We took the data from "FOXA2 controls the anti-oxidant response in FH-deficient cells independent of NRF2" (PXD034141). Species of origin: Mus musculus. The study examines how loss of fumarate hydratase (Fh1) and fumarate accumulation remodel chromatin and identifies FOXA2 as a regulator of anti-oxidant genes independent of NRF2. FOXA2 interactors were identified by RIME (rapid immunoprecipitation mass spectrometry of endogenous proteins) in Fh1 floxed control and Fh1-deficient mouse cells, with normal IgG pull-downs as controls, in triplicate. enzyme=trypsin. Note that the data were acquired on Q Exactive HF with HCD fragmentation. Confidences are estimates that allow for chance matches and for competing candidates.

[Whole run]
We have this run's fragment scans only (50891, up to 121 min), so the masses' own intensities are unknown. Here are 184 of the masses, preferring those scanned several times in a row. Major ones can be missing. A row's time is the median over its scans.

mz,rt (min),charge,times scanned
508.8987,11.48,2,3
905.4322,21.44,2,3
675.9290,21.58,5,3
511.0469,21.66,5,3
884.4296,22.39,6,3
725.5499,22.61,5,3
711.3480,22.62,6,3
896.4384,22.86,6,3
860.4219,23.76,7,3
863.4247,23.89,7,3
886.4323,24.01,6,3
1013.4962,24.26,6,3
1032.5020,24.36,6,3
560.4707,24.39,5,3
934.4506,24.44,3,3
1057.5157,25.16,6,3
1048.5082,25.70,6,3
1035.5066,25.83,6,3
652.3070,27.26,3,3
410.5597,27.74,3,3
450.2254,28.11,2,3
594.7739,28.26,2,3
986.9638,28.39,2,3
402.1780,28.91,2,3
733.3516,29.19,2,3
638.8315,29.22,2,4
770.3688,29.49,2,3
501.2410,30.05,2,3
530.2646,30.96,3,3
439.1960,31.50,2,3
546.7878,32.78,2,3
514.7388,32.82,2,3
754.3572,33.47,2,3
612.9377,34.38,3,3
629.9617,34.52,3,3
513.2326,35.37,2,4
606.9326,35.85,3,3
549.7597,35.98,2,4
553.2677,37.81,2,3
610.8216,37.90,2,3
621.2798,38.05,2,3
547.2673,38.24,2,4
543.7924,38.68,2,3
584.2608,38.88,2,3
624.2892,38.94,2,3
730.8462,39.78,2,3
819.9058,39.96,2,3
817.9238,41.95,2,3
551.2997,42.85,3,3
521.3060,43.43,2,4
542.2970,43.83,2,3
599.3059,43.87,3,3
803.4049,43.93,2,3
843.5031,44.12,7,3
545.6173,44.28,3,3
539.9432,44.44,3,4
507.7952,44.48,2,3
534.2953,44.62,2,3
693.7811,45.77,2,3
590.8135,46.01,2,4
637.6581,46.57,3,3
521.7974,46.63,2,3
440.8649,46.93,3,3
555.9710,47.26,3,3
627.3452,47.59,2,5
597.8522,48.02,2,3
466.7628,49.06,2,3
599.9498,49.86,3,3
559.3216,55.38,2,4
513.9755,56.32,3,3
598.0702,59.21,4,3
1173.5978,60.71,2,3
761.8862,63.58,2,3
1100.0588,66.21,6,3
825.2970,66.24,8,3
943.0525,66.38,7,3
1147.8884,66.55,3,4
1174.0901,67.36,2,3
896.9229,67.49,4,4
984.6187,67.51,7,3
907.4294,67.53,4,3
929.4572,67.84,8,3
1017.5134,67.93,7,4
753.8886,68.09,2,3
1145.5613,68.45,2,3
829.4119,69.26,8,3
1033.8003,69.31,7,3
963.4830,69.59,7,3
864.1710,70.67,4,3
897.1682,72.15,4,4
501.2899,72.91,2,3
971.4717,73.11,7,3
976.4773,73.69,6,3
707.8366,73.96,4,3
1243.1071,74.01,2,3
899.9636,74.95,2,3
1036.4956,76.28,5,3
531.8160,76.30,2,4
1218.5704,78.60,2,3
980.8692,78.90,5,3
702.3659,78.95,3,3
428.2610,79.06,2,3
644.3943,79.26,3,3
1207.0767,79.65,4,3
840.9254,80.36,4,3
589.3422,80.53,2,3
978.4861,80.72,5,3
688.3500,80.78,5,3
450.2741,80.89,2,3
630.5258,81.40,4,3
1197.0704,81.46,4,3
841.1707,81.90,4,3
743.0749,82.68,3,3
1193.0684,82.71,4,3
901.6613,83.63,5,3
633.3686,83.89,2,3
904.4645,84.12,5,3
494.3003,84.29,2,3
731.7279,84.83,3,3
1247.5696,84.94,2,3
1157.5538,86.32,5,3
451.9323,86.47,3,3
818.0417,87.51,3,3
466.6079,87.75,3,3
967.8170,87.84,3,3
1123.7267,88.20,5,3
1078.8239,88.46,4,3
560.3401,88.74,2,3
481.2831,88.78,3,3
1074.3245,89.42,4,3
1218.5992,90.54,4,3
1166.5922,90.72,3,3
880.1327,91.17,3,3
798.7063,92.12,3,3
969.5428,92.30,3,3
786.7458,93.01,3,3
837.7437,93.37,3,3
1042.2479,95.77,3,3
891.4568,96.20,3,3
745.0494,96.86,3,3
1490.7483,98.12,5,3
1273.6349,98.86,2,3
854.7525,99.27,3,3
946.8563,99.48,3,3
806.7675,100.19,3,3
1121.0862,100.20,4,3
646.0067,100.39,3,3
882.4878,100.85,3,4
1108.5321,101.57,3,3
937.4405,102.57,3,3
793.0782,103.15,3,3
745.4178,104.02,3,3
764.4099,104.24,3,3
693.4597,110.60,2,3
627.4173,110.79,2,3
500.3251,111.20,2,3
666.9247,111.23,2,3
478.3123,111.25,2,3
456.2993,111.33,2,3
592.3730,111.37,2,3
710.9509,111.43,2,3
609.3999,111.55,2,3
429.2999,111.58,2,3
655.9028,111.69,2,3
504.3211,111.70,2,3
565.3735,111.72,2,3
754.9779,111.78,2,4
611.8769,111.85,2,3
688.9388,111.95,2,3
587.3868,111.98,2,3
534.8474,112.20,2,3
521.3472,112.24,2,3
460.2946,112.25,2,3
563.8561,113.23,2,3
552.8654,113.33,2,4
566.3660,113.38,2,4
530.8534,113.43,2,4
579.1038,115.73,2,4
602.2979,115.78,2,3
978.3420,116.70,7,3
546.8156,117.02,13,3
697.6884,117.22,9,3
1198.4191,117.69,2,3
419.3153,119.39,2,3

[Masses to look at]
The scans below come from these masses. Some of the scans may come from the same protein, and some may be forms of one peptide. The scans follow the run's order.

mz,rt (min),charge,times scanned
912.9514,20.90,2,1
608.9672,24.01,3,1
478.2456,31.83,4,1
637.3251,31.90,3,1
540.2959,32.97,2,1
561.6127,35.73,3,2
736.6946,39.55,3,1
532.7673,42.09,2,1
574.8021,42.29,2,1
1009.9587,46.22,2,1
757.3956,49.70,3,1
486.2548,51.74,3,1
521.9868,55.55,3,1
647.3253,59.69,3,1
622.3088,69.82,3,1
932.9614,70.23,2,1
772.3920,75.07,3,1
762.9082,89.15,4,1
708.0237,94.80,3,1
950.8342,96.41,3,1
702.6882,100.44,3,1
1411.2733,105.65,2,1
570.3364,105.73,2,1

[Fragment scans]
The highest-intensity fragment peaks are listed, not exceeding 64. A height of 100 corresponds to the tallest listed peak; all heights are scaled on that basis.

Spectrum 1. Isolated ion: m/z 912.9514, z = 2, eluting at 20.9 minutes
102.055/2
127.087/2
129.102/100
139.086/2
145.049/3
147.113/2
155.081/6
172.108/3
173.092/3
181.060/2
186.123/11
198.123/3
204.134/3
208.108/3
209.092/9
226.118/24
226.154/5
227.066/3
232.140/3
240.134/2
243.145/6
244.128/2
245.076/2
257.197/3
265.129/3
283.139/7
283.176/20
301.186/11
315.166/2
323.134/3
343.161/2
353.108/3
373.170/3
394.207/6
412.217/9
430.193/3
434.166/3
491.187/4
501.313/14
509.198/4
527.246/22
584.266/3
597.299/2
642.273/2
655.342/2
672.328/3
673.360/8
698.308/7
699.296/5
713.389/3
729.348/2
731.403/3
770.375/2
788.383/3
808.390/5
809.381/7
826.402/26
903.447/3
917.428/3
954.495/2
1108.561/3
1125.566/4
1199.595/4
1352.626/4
Labelled peaks: 147.113 is y1 +K | 204.134 is y2 +G | 301.186 is y3 +P | 672.328 is y7 | 729.348 is y8 +G | 954.495 is y10 +PK | 226.118 is b2 +QP | 283.139 is b3 +G | 129.102 is y1-H2O | 186.123 is y2-H2O | 283.176 is y3-H2O | 412.217 is y4-H2O | 584.266 is y6-NH3 | 208.108 is b2-H2O | 209.092 is b2-NH3 | 265.129 is b3-H2O | 198.123 is a2 | 102.055 is Imm-E
Likeliest peptide: QPGVMGFPGPKGANGEPGK (0.85); alternatively QPGVMGFPGKPGANGEPGK (0.15)
The peaks leave doubt about the order of one residue pair.

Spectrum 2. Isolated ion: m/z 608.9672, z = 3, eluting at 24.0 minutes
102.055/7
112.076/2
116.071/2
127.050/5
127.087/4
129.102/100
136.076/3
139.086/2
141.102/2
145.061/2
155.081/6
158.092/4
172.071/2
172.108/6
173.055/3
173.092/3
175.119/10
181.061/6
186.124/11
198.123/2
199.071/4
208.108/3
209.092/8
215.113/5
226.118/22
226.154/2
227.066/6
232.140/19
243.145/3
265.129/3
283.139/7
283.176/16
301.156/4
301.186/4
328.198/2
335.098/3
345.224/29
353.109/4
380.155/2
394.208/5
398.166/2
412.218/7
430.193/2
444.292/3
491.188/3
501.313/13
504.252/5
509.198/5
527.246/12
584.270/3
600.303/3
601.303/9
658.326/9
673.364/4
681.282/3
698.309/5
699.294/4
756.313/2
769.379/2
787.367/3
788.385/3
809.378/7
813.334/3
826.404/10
The same neutral mass as scan 1, at another charge, but 3 min later. Recurring here: scan 1's b2, b3 and y3.
Labelled peaks: 301.186 is y3 +PGK | 226.118 is b2 +QP | 283.139 is b3 +G | 129.102 is y1-H2O | 186.124 is y2-H2O | 283.176 is y3-H2O | 412.218 is y4-H2O | 584.270 is y6-NH3 | 208.108 is b2-H2O | 209.092 is b2-NH3 | 265.129 is b3-H2O | 198.123 is a2 | 102.055 is Imm-E
Likeliest peptide: QPGVMGFPGPKGANGEPGK (0.55); alternatively something else (0.45)

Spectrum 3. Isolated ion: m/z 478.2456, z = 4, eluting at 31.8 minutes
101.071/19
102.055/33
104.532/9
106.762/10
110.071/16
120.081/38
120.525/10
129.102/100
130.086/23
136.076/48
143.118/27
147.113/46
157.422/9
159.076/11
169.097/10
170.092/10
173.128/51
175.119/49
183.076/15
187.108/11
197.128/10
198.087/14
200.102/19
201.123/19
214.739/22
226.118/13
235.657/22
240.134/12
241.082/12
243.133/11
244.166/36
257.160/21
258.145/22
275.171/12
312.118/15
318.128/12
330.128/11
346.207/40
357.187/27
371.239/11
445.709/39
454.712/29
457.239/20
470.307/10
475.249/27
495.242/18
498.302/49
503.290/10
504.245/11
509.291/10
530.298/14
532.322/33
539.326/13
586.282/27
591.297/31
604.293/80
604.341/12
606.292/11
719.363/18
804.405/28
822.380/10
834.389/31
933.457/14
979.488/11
Labelled peaks: 147.113 is y1 +K | 275.171 is y2 +Q | 346.207 is y3 +A | 475.249 is y4 +E | 604.293 is y5 +E | 804.405 is y7 +SI | 357.187 is b3 +ARE | 591.297 is b5 +PH | 454.712 is b8 2+ +TES | 504.245 is b9 2+ +V | 129.102 is y1-H2O | 130.086 is y1-NH3 | 257.160 is y2-H2O | 258.145 is y2-NH3 | 457.239 is y4-H2O | 586.282 is y5-H2O | 170.092 is b3-H2O 2+ | 445.709 is b8-H2O 2+ | 495.242 is b9-H2O 2+ | 312.118 is internal EEA-H2O | 318.128 is internal TES | 330.128 is internal EEA | 101.071 is Imm-Q | 102.055 is Imm-E | 110.071 is Imm-H
Likeliest peptide: AREPHTESVVSIEEAQK (0.99)

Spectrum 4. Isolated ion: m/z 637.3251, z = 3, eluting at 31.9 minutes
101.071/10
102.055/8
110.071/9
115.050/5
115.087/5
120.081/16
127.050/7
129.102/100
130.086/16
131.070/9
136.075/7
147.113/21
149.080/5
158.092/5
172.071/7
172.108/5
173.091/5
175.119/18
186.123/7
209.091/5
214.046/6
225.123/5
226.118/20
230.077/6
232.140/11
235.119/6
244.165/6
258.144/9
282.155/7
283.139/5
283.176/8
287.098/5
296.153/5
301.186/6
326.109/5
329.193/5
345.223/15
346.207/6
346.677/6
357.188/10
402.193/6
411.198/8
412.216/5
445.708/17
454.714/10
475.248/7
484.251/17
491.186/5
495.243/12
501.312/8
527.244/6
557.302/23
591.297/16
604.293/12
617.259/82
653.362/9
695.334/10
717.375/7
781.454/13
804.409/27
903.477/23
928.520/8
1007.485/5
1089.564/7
The same neutral mass as scan 3, in a different charge state and at about the same time. Recurring here: that scan's b3, b5, b8 2+, y1, y3, y4, y5 and y7.
Labelled peaks: 147.113 is y1 +K | 346.207 is y3 +AQ | 475.248 is y4 +E | 604.293 is y5 +E | 717.375 is y6 +I | 804.409 is y7 +S | 903.477 is y8 +V | 357.188 is b3 +ARE | 591.297 is b5 +PH | 296.153 is b5 2+ | 346.677 is b6 2+ +T | 411.198 is b7 2+ +E | 454.714 is b8 2+ +S | 1007.485 is b9 +V | 129.102 is y1-H2O | 130.086 is y1-NH3 | 258.144 is y2-NH3 | 402.193 is b7-H2O 2+ | 445.708 is b8-H2O 2+ | 495.243 is b9-H2O 2+ | 329.193 is a3 | 101.071 is Imm-Q | 102.055 is Imm-E | 110.071 is Imm-H
Likeliest peptide: AREPHTESVVSIEEAQK (0.99)

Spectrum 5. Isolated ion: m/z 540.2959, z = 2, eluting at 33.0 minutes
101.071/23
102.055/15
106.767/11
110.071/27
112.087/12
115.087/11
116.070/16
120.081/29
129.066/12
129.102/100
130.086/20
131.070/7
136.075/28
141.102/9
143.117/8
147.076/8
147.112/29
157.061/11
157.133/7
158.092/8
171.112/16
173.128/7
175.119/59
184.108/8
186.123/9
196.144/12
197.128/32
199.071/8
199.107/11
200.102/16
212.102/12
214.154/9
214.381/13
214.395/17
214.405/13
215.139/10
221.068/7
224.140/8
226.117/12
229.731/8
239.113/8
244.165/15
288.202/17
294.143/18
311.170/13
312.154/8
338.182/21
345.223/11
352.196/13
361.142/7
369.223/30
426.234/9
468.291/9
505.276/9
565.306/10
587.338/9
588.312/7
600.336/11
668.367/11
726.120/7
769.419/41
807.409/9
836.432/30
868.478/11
Labelled peaks: 175.119 is y1 +R | 369.223 is y3 +PP | 468.291 is y4 +V | 668.367 is y6 +EA | 769.419 is y7 +T | 868.478 is y8 +V | 212.102 is b2 +NP | 311.170 is b3 +V | 158.092 is y1-NH3 | 352.196 is y3-NH3 | 426.234 is y8-NH3 2+ | 294.143 is b3-NH3 | 184.108 is a2 | 102.055 is Imm-E | 112.087 is Imm-R-NH3
Likeliest peptide: NPVTEAVPPR (0.99)

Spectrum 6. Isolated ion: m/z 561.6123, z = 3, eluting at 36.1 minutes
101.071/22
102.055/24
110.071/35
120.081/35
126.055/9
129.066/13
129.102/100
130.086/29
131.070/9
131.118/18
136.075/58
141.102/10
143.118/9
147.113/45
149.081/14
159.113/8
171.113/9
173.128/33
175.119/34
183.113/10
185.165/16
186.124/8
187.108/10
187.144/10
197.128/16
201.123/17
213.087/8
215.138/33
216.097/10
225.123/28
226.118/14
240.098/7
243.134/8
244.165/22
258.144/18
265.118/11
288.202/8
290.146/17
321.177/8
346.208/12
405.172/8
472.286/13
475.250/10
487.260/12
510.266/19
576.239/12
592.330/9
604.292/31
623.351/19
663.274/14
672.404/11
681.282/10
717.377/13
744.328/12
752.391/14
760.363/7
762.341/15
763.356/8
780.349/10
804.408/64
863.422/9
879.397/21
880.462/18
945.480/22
Compared with scan 3, this peptide measures about 227.14 Da lighter. The peaks in common include that scan's y1, y3, y4, y5 and y7.
Labelled peaks: 147.113 is y1 +K | 346.208 is y3 +AQ | 475.250 is y4 +E | 604.292 is y5 +E | 717.377 is y6 +I | 804.408 is y7 +S | 681.282 is b6 | 780.349 is b7 +V | 129.102 is y1-H2O | 130.086 is y1-NH3 | 258.144 is y2-NH3 | 576.239 is b5-H2O | 663.274 is b6-H2O | 762.341 is b7-H2O | 102.055 is a1 | 101.071 is Imm-Q | 110.071 is Imm-H
Likeliest peptide: EPHTESVVSIEEAQK (0.99)

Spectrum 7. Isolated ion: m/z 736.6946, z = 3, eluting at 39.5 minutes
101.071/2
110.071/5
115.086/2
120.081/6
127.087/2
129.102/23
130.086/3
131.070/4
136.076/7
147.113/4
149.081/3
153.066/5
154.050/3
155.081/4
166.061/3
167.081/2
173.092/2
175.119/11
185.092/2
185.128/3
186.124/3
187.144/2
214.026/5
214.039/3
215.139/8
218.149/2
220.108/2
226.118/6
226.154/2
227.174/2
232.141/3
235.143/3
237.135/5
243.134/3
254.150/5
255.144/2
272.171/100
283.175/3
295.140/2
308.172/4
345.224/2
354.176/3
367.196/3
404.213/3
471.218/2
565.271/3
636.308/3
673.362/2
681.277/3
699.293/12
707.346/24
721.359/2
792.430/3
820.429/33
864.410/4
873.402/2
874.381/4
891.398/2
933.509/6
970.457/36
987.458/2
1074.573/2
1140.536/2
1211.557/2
Labelled peaks: 175.119 is y1 +R | 272.171 is y2 +P | 873.402 is y8 | 970.457 is y9 +P | 237.135 is b2 +VH | 308.172 is b3 +A | 565.271 is b5 +QE | 636.308 is b6 +A | 707.346 is b7 +A | 354.176 is b7 2+ | 820.429 is b8 +I | 933.509 is b9 +I | 255.144 is y2-NH3 | 471.218 is y4-NH3 | 1211.557 is y12-CH4SO | 792.430 is a8 | 127.087 is internal PG-CO | 155.081 is internal PG | 185.128 is internal AI | 226.118 is internal PGA | 227.174 is internal II | 101.071 is Imm-Q | 110.071 is Imm-H
Likeliest peptide: VHAQEAAIIASM(+15.99)PGAQETDPR (0.99)

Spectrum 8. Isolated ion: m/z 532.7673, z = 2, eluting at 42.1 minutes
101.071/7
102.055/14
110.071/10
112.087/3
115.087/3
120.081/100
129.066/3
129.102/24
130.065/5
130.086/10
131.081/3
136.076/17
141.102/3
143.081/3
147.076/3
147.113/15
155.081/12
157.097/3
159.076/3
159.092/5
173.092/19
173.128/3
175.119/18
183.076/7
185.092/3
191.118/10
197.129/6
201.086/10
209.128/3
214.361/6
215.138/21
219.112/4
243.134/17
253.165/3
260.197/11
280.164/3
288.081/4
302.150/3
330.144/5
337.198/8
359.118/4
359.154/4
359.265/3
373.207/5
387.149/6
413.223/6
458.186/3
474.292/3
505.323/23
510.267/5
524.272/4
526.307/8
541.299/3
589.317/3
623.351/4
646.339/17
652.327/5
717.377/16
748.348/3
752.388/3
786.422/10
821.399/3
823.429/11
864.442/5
Labelled peaks: 147.113 is y1 +K | 260.197 is y2 +I | 359.265 is y3 +V | 474.292 is y4 +D | 589.317 is y5 +D | 646.339 is y6 +G | 717.377 is y7 +A | 864.442 is y8 +F | 201.086 is b2 +EA | 129.102 is y1-H2O | 130.086 is y1-NH3 | 183.076 is b2-H2O | 330.144 is b3-H2O | 102.055 is a1 | 173.092 is a2 | 101.071 is internal AG-CO | 129.066 is internal AG | 191.118 is internal AF-CO | 219.112 is internal AF | 288.081 is internal GDD | 359.118 is internal AGDD | 387.149 is internal GDDV | 120.081 is Imm-F
Likeliest peptide: EAFAGDDVIK (0.99)

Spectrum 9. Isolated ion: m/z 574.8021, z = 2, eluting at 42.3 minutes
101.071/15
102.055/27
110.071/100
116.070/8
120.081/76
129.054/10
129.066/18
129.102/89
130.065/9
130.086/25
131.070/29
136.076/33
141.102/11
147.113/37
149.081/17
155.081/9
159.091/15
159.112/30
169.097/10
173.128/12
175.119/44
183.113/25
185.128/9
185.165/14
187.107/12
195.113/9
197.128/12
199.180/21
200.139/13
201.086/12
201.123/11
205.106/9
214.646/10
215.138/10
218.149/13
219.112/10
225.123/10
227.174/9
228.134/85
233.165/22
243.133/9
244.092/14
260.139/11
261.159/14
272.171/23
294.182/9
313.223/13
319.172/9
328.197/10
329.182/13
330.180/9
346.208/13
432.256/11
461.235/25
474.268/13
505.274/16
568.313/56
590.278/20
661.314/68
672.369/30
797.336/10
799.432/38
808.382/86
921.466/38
Labelled peaks: 147.113 is y1 +K | 218.149 is y2 +A | 346.208 is y3 +Q | 461.235 is y4 +D | 590.278 is y5 +E | 661.314 is y6 +A | 808.382 is y7 +F | 921.466 is y8 +L | 129.066 is b2 +AG | 228.134 is b3 +V | 129.102 is y1-H2O | 130.086 is y1-NH3 | 201.123 is y2-NH3 | 328.197 is y3-H2O | 329.182 is y3-NH3 | 101.071 is a2 | 200.139 is a3 | 102.055 is Imm-E | 120.081 is Imm-F
Likeliest peptide: AGVLFAEDQAK (0.99)

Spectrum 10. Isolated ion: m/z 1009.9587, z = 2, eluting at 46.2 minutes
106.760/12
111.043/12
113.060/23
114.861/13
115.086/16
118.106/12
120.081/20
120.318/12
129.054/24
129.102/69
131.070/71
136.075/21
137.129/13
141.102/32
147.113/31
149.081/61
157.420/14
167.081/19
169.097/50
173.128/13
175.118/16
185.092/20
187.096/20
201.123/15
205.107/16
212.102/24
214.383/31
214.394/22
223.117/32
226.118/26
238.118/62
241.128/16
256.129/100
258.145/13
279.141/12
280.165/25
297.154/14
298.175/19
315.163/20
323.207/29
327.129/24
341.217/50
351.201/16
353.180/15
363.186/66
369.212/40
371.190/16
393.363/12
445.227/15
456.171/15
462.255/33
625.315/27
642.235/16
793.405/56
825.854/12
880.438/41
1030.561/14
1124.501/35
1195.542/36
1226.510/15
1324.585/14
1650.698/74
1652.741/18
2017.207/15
Labelled peaks: 147.113 is y1 +K | 363.186 is y3 +SE | 462.255 is y4 +V | 625.315 is y5 +Y | 793.405 is y7 +PA | 880.438 is y8 +S | 1124.501 is y10 +DE | 1195.542 is y11 +A | 1324.585 is y12 +E | 1650.698 is y15 +PND | 825.854 is y15 2+ | 169.097 is b2 +AP | 256.129 is b3 +S | 369.212 is b4 +L | 1226.510 is b12 | 129.102 is y1-H2O | 258.145 is y2-H2O | 445.227 is y4-NH3 | 238.118 is b3-H2O | 351.201 is b4-H2O | 141.102 is a2 | 341.217 is a4 | 167.081 is internal PS-H2O | 173.128 is internal SL-CO | 185.092 is internal PS | 201.123 is internal SL | 212.102 is internal PN | 280.165 is internal PSL-H2O | 298.175 is internal PSL | 327.129 is internal PND | 456.171 is internal PNDE | 642.235 is internal PNDEAD | 136.075 is Imm-Y
Likeliest peptide: APSLPNDEADESPAYVSEK (0.99)

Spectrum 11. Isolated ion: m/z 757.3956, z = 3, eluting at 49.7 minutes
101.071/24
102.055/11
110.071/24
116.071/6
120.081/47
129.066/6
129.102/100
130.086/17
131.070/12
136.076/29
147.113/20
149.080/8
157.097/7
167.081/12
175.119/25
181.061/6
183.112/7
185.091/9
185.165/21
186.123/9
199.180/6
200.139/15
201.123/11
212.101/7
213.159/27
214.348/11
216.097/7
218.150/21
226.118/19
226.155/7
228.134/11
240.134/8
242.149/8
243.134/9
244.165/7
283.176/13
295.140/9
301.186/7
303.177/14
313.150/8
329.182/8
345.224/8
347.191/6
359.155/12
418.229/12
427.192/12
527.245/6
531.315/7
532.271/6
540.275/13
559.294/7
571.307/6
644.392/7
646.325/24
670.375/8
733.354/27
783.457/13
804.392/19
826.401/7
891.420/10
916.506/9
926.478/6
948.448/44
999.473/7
Labelled peaks: 175.119 is y1 +R | 303.177 is y2 +Q | 559.294 is y5 +GQA | 646.325 is y6 +S | 733.354 is y7 +S | 804.392 is y8 +A | 891.420 is y9 +S | 948.448 is y10 +G | 213.159 is b2 +VL | 670.375 is b6 | 783.457 is b7 +I | 185.165 is a2 | 216.097 is internal GSA | 295.140 is internal PSQ-H2O | 313.150 is internal PSQ | 329.182 is internal LGSA | 359.155 is internal TEQ | 427.192 is internal PSQN | 540.275 is internal PSQNL | 101.071 is Imm-Q | 102.055 is Imm-E
Likeliest peptide: VLVTEQIPSQNLGSASSGQAQR (0.99)

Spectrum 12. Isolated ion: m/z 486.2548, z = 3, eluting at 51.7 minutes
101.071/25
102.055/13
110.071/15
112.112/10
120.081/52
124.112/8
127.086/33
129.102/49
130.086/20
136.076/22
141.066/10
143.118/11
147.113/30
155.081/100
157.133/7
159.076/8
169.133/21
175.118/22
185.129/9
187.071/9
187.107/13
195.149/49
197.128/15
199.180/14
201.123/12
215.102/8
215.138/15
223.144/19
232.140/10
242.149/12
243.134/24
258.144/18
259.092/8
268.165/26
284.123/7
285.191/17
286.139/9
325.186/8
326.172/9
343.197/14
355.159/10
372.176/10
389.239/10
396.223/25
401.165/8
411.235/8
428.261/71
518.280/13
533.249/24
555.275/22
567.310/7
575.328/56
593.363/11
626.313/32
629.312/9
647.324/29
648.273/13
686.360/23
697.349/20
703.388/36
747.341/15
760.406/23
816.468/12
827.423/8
Labelled peaks: 147.113 is y1 +K | 389.239 is y3 +LE | 518.280 is y4 +E | 647.324 is y5 +E | 760.406 is y6 +L | 343.197 is b3 +KVD | 555.275 is b5 +PD | 626.313 is b6 +A | 697.349 is b7 +A | 129.102 is y1-H2O | 130.086 is y1-NH3 | 258.144 is y2-H2O | 629.312 is y5-H2O | 325.186 is b3-H2O | 326.172 is b3-NH3 | 284.123 is internal PDA | 355.159 is internal PDAA | 372.176 is internal LEE | 102.055 is Imm-E
Likeliest peptide: KVDPDAALEELEK (0.99)

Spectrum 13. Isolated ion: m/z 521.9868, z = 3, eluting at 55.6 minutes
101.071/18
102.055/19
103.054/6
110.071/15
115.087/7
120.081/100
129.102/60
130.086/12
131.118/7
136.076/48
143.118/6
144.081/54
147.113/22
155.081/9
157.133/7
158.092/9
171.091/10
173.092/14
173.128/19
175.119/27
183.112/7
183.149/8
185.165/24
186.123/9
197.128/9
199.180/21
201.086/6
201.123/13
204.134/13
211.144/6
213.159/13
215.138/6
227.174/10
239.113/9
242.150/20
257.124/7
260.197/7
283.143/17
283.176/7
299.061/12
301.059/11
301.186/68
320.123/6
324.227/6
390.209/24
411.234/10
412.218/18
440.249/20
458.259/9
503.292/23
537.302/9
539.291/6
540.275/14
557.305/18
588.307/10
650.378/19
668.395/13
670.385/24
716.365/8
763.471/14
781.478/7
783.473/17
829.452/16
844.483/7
Labelled peaks: 147.113 is y1 +K | 204.134 is y2 +G | 301.186 is y3 +P | 557.305 is y5 +QQ | 670.385 is y6 +I | 783.473 is y7 +L | 173.092 is b3 2+ +ESK | 458.259 is b4 +I | 668.395 is b6 +PI | 781.478 is b7 +L | 129.102 is y1-H2O | 130.086 is y1-NH3 | 186.123 is y2-H2O | 283.176 is y3-H2O | 411.234 is y4-H2O | 412.218 is y4-NH3 | 540.275 is y5-NH3 | 440.249 is b4-H2O | 537.302 is b5-H2O | 650.378 is b6-H2O | 763.471 is b7-H2O | 102.055 is a1 | 324.227 is internal IPI | 101.071 is Imm-Q
Likeliest peptide: ESKIPILLIQQPGK (0.99)

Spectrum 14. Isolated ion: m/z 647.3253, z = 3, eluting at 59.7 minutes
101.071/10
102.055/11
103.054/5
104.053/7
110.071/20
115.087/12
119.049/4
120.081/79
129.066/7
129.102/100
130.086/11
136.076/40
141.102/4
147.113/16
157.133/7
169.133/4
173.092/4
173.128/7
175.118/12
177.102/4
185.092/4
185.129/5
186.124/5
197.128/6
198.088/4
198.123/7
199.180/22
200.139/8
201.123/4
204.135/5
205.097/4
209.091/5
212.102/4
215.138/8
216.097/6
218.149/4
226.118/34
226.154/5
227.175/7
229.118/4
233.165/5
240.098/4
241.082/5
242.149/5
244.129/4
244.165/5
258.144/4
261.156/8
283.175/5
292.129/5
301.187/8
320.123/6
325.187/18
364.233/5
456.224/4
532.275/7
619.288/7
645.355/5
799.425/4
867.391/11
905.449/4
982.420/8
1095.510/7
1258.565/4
Labelled peaks: 147.113 is y1 +K | 261.156 is y2 +N | 532.275 is y4 +RD | 867.391 is y7 +GYD | 982.420 is y8 +D | 1095.510 is y9 +L | 1258.565 is y10 +Y | 227.175 is b2 +LL | 129.102 is y1-H2O | 130.086 is y1-NH3 | 244.129 is y2-NH3 | 199.180 is a2 | 325.187 is internal PQV | 456.224 is internal PQVM | 619.288 is internal PQVMY | 101.071 is Imm-Q | 104.053 is Imm-M | 136.076 is Imm-Y
Likeliest peptide: LLPQVMYLDGYDRDNK (0.99)

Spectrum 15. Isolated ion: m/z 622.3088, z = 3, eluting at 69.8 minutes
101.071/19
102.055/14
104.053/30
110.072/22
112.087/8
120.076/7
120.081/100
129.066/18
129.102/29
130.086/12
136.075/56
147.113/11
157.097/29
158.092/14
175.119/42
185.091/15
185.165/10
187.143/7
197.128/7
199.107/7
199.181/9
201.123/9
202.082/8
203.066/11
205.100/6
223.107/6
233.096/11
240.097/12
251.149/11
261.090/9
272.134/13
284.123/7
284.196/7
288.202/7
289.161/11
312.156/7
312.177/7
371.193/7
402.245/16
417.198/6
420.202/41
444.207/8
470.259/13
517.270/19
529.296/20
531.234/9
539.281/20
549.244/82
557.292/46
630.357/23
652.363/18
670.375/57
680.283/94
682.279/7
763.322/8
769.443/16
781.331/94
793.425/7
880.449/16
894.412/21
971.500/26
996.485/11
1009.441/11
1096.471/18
Labelled peaks: 175.119 is y1 +R | 289.161 is y2 +N | 420.202 is y3 +M | 549.244 is y4 +E | 680.283 is y5 +M | 781.331 is y6 +T | 894.412 is y7 +L | 1009.441 is y8 +D | 1096.471 is y9 +S | 185.091 is b2 +SP | 444.207 is b5 +TTG | 557.292 is b6 +I | 670.375 is b7 +I | 769.443 is b8 +V | 971.500 is b10 +SD | 158.092 is y1-NH3 | 272.134 is y2-NH3 | 531.234 is y4-H2O | 763.322 is y6-H2O | 539.281 is b6-H2O | 652.363 is b7-H2O | 157.097 is a2 | 529.296 is a6 | 199.107 is internal PT | 203.066 is internal SD | 205.100 is internal TM-CO | 233.096 is internal TM | 261.090 is internal ME | 284.196 is internal GII | 417.198 is internal SDLT | 470.259 is internal PTTGI | 102.055 is Imm-E | 104.053 is Imm-M | 112.087 is Imm-R-NH3
Likeliest peptide: SPTTGIIVSDLTMEMNR (0.99)

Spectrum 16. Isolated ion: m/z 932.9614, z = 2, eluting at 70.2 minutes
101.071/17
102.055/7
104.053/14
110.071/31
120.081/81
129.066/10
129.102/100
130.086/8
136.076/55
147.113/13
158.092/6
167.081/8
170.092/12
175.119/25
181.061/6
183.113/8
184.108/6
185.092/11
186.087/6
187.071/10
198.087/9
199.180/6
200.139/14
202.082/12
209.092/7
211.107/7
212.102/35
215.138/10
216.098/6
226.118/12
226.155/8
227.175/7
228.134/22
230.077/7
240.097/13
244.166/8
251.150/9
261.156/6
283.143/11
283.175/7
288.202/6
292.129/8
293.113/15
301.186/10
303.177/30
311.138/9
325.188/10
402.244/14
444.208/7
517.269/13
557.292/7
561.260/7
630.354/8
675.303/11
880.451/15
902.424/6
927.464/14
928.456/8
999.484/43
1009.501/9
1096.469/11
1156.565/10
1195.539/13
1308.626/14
The same neutral mass as scan 15, in a different charge state and at about the same time. Recurring here: scan 15's b2, b5, b6, y1 and y9.
Labelled peaks: 175.119 is y1 +R | 1096.469 is y9 | 1195.539 is y10 +V | 1308.626 is y11 +I | 185.092 is b2 +SP | 444.208 is b5 +TTG | 557.292 is b6 +I | 158.092 is y1-NH3 | 167.081 is b2-H2O | 102.055 is Imm-E | 104.053 is Imm-M
Likeliest peptide: SPTTGIIVSDLTMEMNR (0.90)

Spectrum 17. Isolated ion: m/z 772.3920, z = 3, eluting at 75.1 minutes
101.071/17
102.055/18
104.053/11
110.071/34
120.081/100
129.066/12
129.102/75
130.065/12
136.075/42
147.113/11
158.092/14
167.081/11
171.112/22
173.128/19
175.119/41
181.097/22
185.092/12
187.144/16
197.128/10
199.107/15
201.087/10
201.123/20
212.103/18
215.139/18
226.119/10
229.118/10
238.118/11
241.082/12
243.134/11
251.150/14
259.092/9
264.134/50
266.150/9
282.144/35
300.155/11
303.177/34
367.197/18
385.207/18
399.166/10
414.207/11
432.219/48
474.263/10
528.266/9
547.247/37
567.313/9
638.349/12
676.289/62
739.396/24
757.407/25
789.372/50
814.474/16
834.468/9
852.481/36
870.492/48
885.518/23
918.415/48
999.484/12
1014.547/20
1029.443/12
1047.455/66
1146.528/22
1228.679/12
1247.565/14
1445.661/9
Labelled peaks: 175.119 is y1 +R | 303.177 is y3 +GA | 432.219 is y4 +E | 547.247 is y5 +D | 676.289 is y6 +E | 789.372 is y7 +L | 918.415 is y8 +E | 1047.455 is y9 +E | 1146.528 is y10 +V | 1247.565 is y11 +T | 1445.661 is y13 +PT | 199.107 is b2 +TP | 385.207 is b4 +SV | 757.407 is b8 | 870.492 is b9 +L | 158.092 is y1-NH3 | 414.207 is y4-H2O | 1029.443 is y9-H2O | 181.097 is b2-H2O | 367.197 is b4-H2O | 739.396 is b8-H2O | 852.481 is b9-H2O | 171.112 is a2 | 101.071 is internal GA-CO | 129.066 is internal GA | 167.081 is internal PS-H2O | 173.128 is internal VT-CO | 185.092 is internal PS | 201.123 is internal VT | 215.139 is internal EL-CO | 229.118 is internal VE | 241.082 is internal EE-H2O | 243.134 is internal EL | 259.092 is internal EE | 282.144 is internal PTT-H2O | 300.155 is internal PTT | 528.266 is internal PTTVE | 102.055 is Imm-E
Likeliest peptide: TPSVTSLALPTTVEELEDEGAR (0.99)

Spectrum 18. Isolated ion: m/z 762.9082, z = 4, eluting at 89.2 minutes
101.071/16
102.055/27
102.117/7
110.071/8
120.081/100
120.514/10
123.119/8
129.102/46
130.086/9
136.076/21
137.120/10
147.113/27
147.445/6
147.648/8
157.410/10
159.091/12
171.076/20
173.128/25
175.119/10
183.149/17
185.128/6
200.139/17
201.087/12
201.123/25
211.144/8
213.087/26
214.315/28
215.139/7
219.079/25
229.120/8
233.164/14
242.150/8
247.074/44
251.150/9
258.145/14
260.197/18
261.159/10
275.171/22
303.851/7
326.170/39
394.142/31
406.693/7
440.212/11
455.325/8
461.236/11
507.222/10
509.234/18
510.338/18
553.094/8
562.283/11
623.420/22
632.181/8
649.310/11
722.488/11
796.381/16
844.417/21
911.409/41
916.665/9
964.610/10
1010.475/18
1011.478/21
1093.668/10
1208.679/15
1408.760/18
Labelled peaks: 147.113 is y1 +K | 260.197 is y2 +L | 510.338 is y4 +HL | 623.420 is y5 +L | 722.488 is y6 +V | 964.610 is y8 +EL | 1093.668 is y9 +E | 1208.679 is y10 +D | 1408.760 is y12 +AE | 200.139 is b2 +AK | 844.417 is b7 | 129.102 is y1-H2O | 130.086 is y1-NH3 | 102.055 is Imm-E | 110.071 is Imm-H | 159.091 is Imm-W
Likeliest peptide: AKWETVEPLDTGLSLAEDEELVLHLLK (0.90)

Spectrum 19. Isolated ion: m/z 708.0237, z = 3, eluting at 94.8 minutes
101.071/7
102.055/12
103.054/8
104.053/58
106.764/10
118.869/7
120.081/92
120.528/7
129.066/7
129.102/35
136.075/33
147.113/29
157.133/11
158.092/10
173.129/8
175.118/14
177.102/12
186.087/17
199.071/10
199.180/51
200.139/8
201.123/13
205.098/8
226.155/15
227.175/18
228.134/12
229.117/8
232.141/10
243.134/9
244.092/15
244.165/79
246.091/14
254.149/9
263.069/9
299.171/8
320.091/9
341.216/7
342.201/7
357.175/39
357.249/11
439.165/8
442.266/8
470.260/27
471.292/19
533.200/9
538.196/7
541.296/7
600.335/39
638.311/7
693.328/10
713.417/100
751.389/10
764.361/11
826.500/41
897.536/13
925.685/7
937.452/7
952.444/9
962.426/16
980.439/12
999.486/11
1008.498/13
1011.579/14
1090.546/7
Labelled peaks: 147.113 is y1 +K | 244.165 is y2 +P | 357.249 is y3 +L | 471.292 is y4 +N | 600.335 is y5 +E | 713.417 is y6 +I | 826.500 is y7 +I | 897.536 is y8 +A | 1011.579 is y9 +N | 227.175 is b2 +IL | 342.201 is b3 +D | 693.328 is b6 +M(+15.99)GF | 764.361 is b7 +A | 980.439 is b9 +DT | 129.102 is y1-H2O | 226.155 is y2-H2O | 962.426 is b9-H2O | 199.180 is a2 | 952.444 is a9 | 158.092 is internal NA-CO | 177.102 is internal GF-CO | 186.087 is internal NA | 200.139 is internal NL-CO | 201.123 is internal LD-CO | 205.098 is internal GF | 228.134 is internal NL | 229.117 is internal LD | 243.134 is internal IE | 244.092 is internal EN | 246.091 is internal MN | 263.069 is internal DM(+15.99) | 299.171 is internal NAI | 320.091 is internal DM(+15.99)G | 357.175 is internal IEN | 470.260 is internal IIEN | 102.055 is Imm-E | 104.053 is Imm-M | 120.081 is Imm-F
Likeliest peptide: ILDM(+15.99)GFADTMNAIIENLPK (0.99)

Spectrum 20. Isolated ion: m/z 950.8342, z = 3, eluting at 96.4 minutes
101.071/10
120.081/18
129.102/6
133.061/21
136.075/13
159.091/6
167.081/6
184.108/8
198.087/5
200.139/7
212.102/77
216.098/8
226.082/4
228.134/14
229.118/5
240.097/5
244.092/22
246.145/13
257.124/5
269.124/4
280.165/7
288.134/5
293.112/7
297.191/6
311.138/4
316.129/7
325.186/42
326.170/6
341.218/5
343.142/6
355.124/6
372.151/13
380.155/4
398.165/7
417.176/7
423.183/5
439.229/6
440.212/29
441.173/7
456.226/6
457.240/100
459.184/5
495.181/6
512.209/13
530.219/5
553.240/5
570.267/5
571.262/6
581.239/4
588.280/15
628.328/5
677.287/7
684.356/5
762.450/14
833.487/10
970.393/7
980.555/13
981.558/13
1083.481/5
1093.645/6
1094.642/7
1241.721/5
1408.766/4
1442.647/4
Labelled peaks: 1093.645 is y9 | 1408.766 is y12 +AED | 316.129 is b2 +WE | 417.176 is b3 +T | 129.102 is y1-H2O | 288.134 is a2 | 159.091 is Imm-W | 1094.642 is y9 13C
Likeliest peptide: WETVEPLDTGLSLAEDEELVLHLLK selected as M+1 (0.50); alternatively something else (0.50)

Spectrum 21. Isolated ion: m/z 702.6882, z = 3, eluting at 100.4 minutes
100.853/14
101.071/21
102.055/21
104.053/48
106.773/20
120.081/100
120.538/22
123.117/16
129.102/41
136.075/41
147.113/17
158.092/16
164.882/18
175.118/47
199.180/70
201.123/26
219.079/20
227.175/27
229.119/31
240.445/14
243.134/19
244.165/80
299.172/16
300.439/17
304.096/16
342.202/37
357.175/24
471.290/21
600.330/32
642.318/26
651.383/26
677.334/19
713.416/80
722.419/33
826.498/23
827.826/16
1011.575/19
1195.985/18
Compared with scan 19, the neutral mass is about 16.01 Da lighter. Recurring here: that scan's b3, y1, y2, y4, y5, y6, y7 and y9. Moved by the same mass: that scan's b6 to 677.334.
Labelled peaks: 147.113 is y1 +K | 244.165 is y2 +P | 471.290 is y4 +NL | 600.330 is y5 +E | 713.416 is y6 +I | 826.498 is y7 +I | 1011.575 is y9 +NA | 227.175 is b2 +IL | 342.202 is b3 +D | 677.334 is b6 +MGF | 129.102 is y1-H2O | 199.180 is a2 | 201.123 is internal LD-CO | 229.119 is internal LD | 243.134 is internal IE | 299.172 is internal NAI | 304.096 is internal DMG | 357.175 is internal IEN | 102.055 is Imm-E | 104.053 is Imm-M | 120.081 is Imm-F
Likeliest peptide: ILDMGFADTMNAIIENLPK (0.99)

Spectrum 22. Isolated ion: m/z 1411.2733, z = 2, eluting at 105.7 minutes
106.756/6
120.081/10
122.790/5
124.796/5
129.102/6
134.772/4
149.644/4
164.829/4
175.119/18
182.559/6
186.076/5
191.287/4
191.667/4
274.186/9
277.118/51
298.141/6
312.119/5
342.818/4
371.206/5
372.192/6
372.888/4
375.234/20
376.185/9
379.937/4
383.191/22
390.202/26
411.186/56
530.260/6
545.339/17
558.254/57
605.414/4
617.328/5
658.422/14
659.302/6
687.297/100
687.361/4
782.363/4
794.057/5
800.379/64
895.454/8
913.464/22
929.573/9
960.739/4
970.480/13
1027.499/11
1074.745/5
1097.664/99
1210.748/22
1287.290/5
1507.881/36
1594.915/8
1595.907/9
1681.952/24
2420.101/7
Labelled peaks: 175.119 is y1 +R | 274.186 is y2 +V | 375.234 is y3 +T | 545.339 is y5 +GL | 658.422 is y6 +L | 929.573 is y9 +GTI | 1097.664 is y11 +PA | 1210.748 is y12 +I | 1507.881 is y15 +PAE | 1594.915 is y16 +S | 1681.952 is y17 +S | 312.119 is b3 +(-17.03)-QEA | 411.186 is b4 +V | 558.254 is b5 +F | 687.297 is b6 +E | 800.379 is b7 +L | 913.464 is b8 +L | 970.480 is b9 +G | 1027.499 is b10 +G | 782.363 is b7-H2O | 895.454 is b8-H2O | 383.191 is a4 | 530.260 is a5 | 659.302 is a6 | 277.118 is internal FE | 298.141 is internal PAE | 372.192 is internal FEL-H2O | 376.185 is internal VFE | 390.202 is internal FEL | 120.081 is Imm-F | 1595.907 is y16 13C
Likeliest peptide: (-17.03)-QEAVFELLGGISSPAEIPAGTILGLTVR (0.99)

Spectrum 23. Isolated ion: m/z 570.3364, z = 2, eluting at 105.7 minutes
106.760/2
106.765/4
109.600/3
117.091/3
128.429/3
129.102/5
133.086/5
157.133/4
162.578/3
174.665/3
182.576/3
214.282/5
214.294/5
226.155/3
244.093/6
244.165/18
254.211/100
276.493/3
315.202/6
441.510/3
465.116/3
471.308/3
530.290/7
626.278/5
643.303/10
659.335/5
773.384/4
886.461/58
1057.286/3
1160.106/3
Labelled peaks: -
Likeliest peptide: unidentified

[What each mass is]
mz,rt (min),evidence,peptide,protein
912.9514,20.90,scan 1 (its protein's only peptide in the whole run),QPGVMGFPGPKGANGEPGK,Col2a1 (rests on one peptide)
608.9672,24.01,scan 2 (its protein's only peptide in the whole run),QPGVMGFPGPKGANGEPGK (uncertain),"Col2a1, if the peptide is right (rests on one peptide)"
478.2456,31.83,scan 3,AREPHTESVVSIEEAQK,Ddx10
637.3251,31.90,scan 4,AREPHTESVVSIEEAQK,Ddx10
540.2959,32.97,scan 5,NPVTEAVPPR,Ddx10
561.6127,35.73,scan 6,EPHTESVVSIEEAQK,Ddx10
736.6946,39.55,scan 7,VHAQEAAIIASM(+15.99)PGAQETDPR,Pop1
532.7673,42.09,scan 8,EAFAGDDVIK,Utp14a
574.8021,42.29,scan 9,AGVLFAEDQAK,Pop1
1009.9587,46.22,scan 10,APSLPNDEADESPAYVSEK,Ddx10
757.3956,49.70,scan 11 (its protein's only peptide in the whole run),VLVTEQIPSQNLGSASSGQAQR,Aurka (rests on one peptide)
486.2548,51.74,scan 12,KVDPDAALEELEK,Utp14a
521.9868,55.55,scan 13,ESKIPILLIQQPGK,Pop1
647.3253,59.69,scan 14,LLPQVMYLDGYDRDNK,Anp32a
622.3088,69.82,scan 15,SPTTGIIVSDLTMEMNR,Pop1
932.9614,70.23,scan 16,SPTTGIIVSDLTMEMNR,Pop1
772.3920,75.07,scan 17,TPSVTSLALPTTVEELEDEGAR,Utp14a
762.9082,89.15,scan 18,AKWETVEPLDTGLSLAEDEELVLHLLK,Ddx10
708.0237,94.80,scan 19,ILDM(+15.99)GFADTMNAIIENLPK,Ddx10
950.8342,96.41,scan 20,WETVEPLDTGLSLAEDEELVLHLLK selected as M+1 (only a guess),"Ddx10, if the peptide is right"
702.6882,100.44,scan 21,ILDMGFADTMNAIIENLPK,Ddx10
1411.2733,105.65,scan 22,(-17.03)-QEAVFELLGGISSPAEIPAGTILGLTVR,Pop1
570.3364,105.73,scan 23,no label,-

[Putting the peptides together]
- Scans 3, 4, 5, 6, 10, 18, 19 and 21: 6 peptides of Probable ATP-dependent RNA helicase DDX10 (Ddx10, Q80Y44). These scans cover residues 227-245, 528-556, 599-615 and 846-872 of its 875 residues. Scan 20 may belong here too.
- Scans 7, 9, 13, 15, 16 and 22: 5 peptides of Processing of 1, ribonuclease P/MRP family, (S. cerevisiae) (Pop1, Q8K205). These scans cover residues 415-431, 483-510, 622-635, 698-708 and 749-769 of its 1045 residues.
- Scans 8, 12 and 17: 3 peptides of U3 small nucleolar RNA-associated protein 14 homolog A (Utp14a, Q640M1). These scans cover residues 273-285, 565-586 and 594-603 of its 767 residues.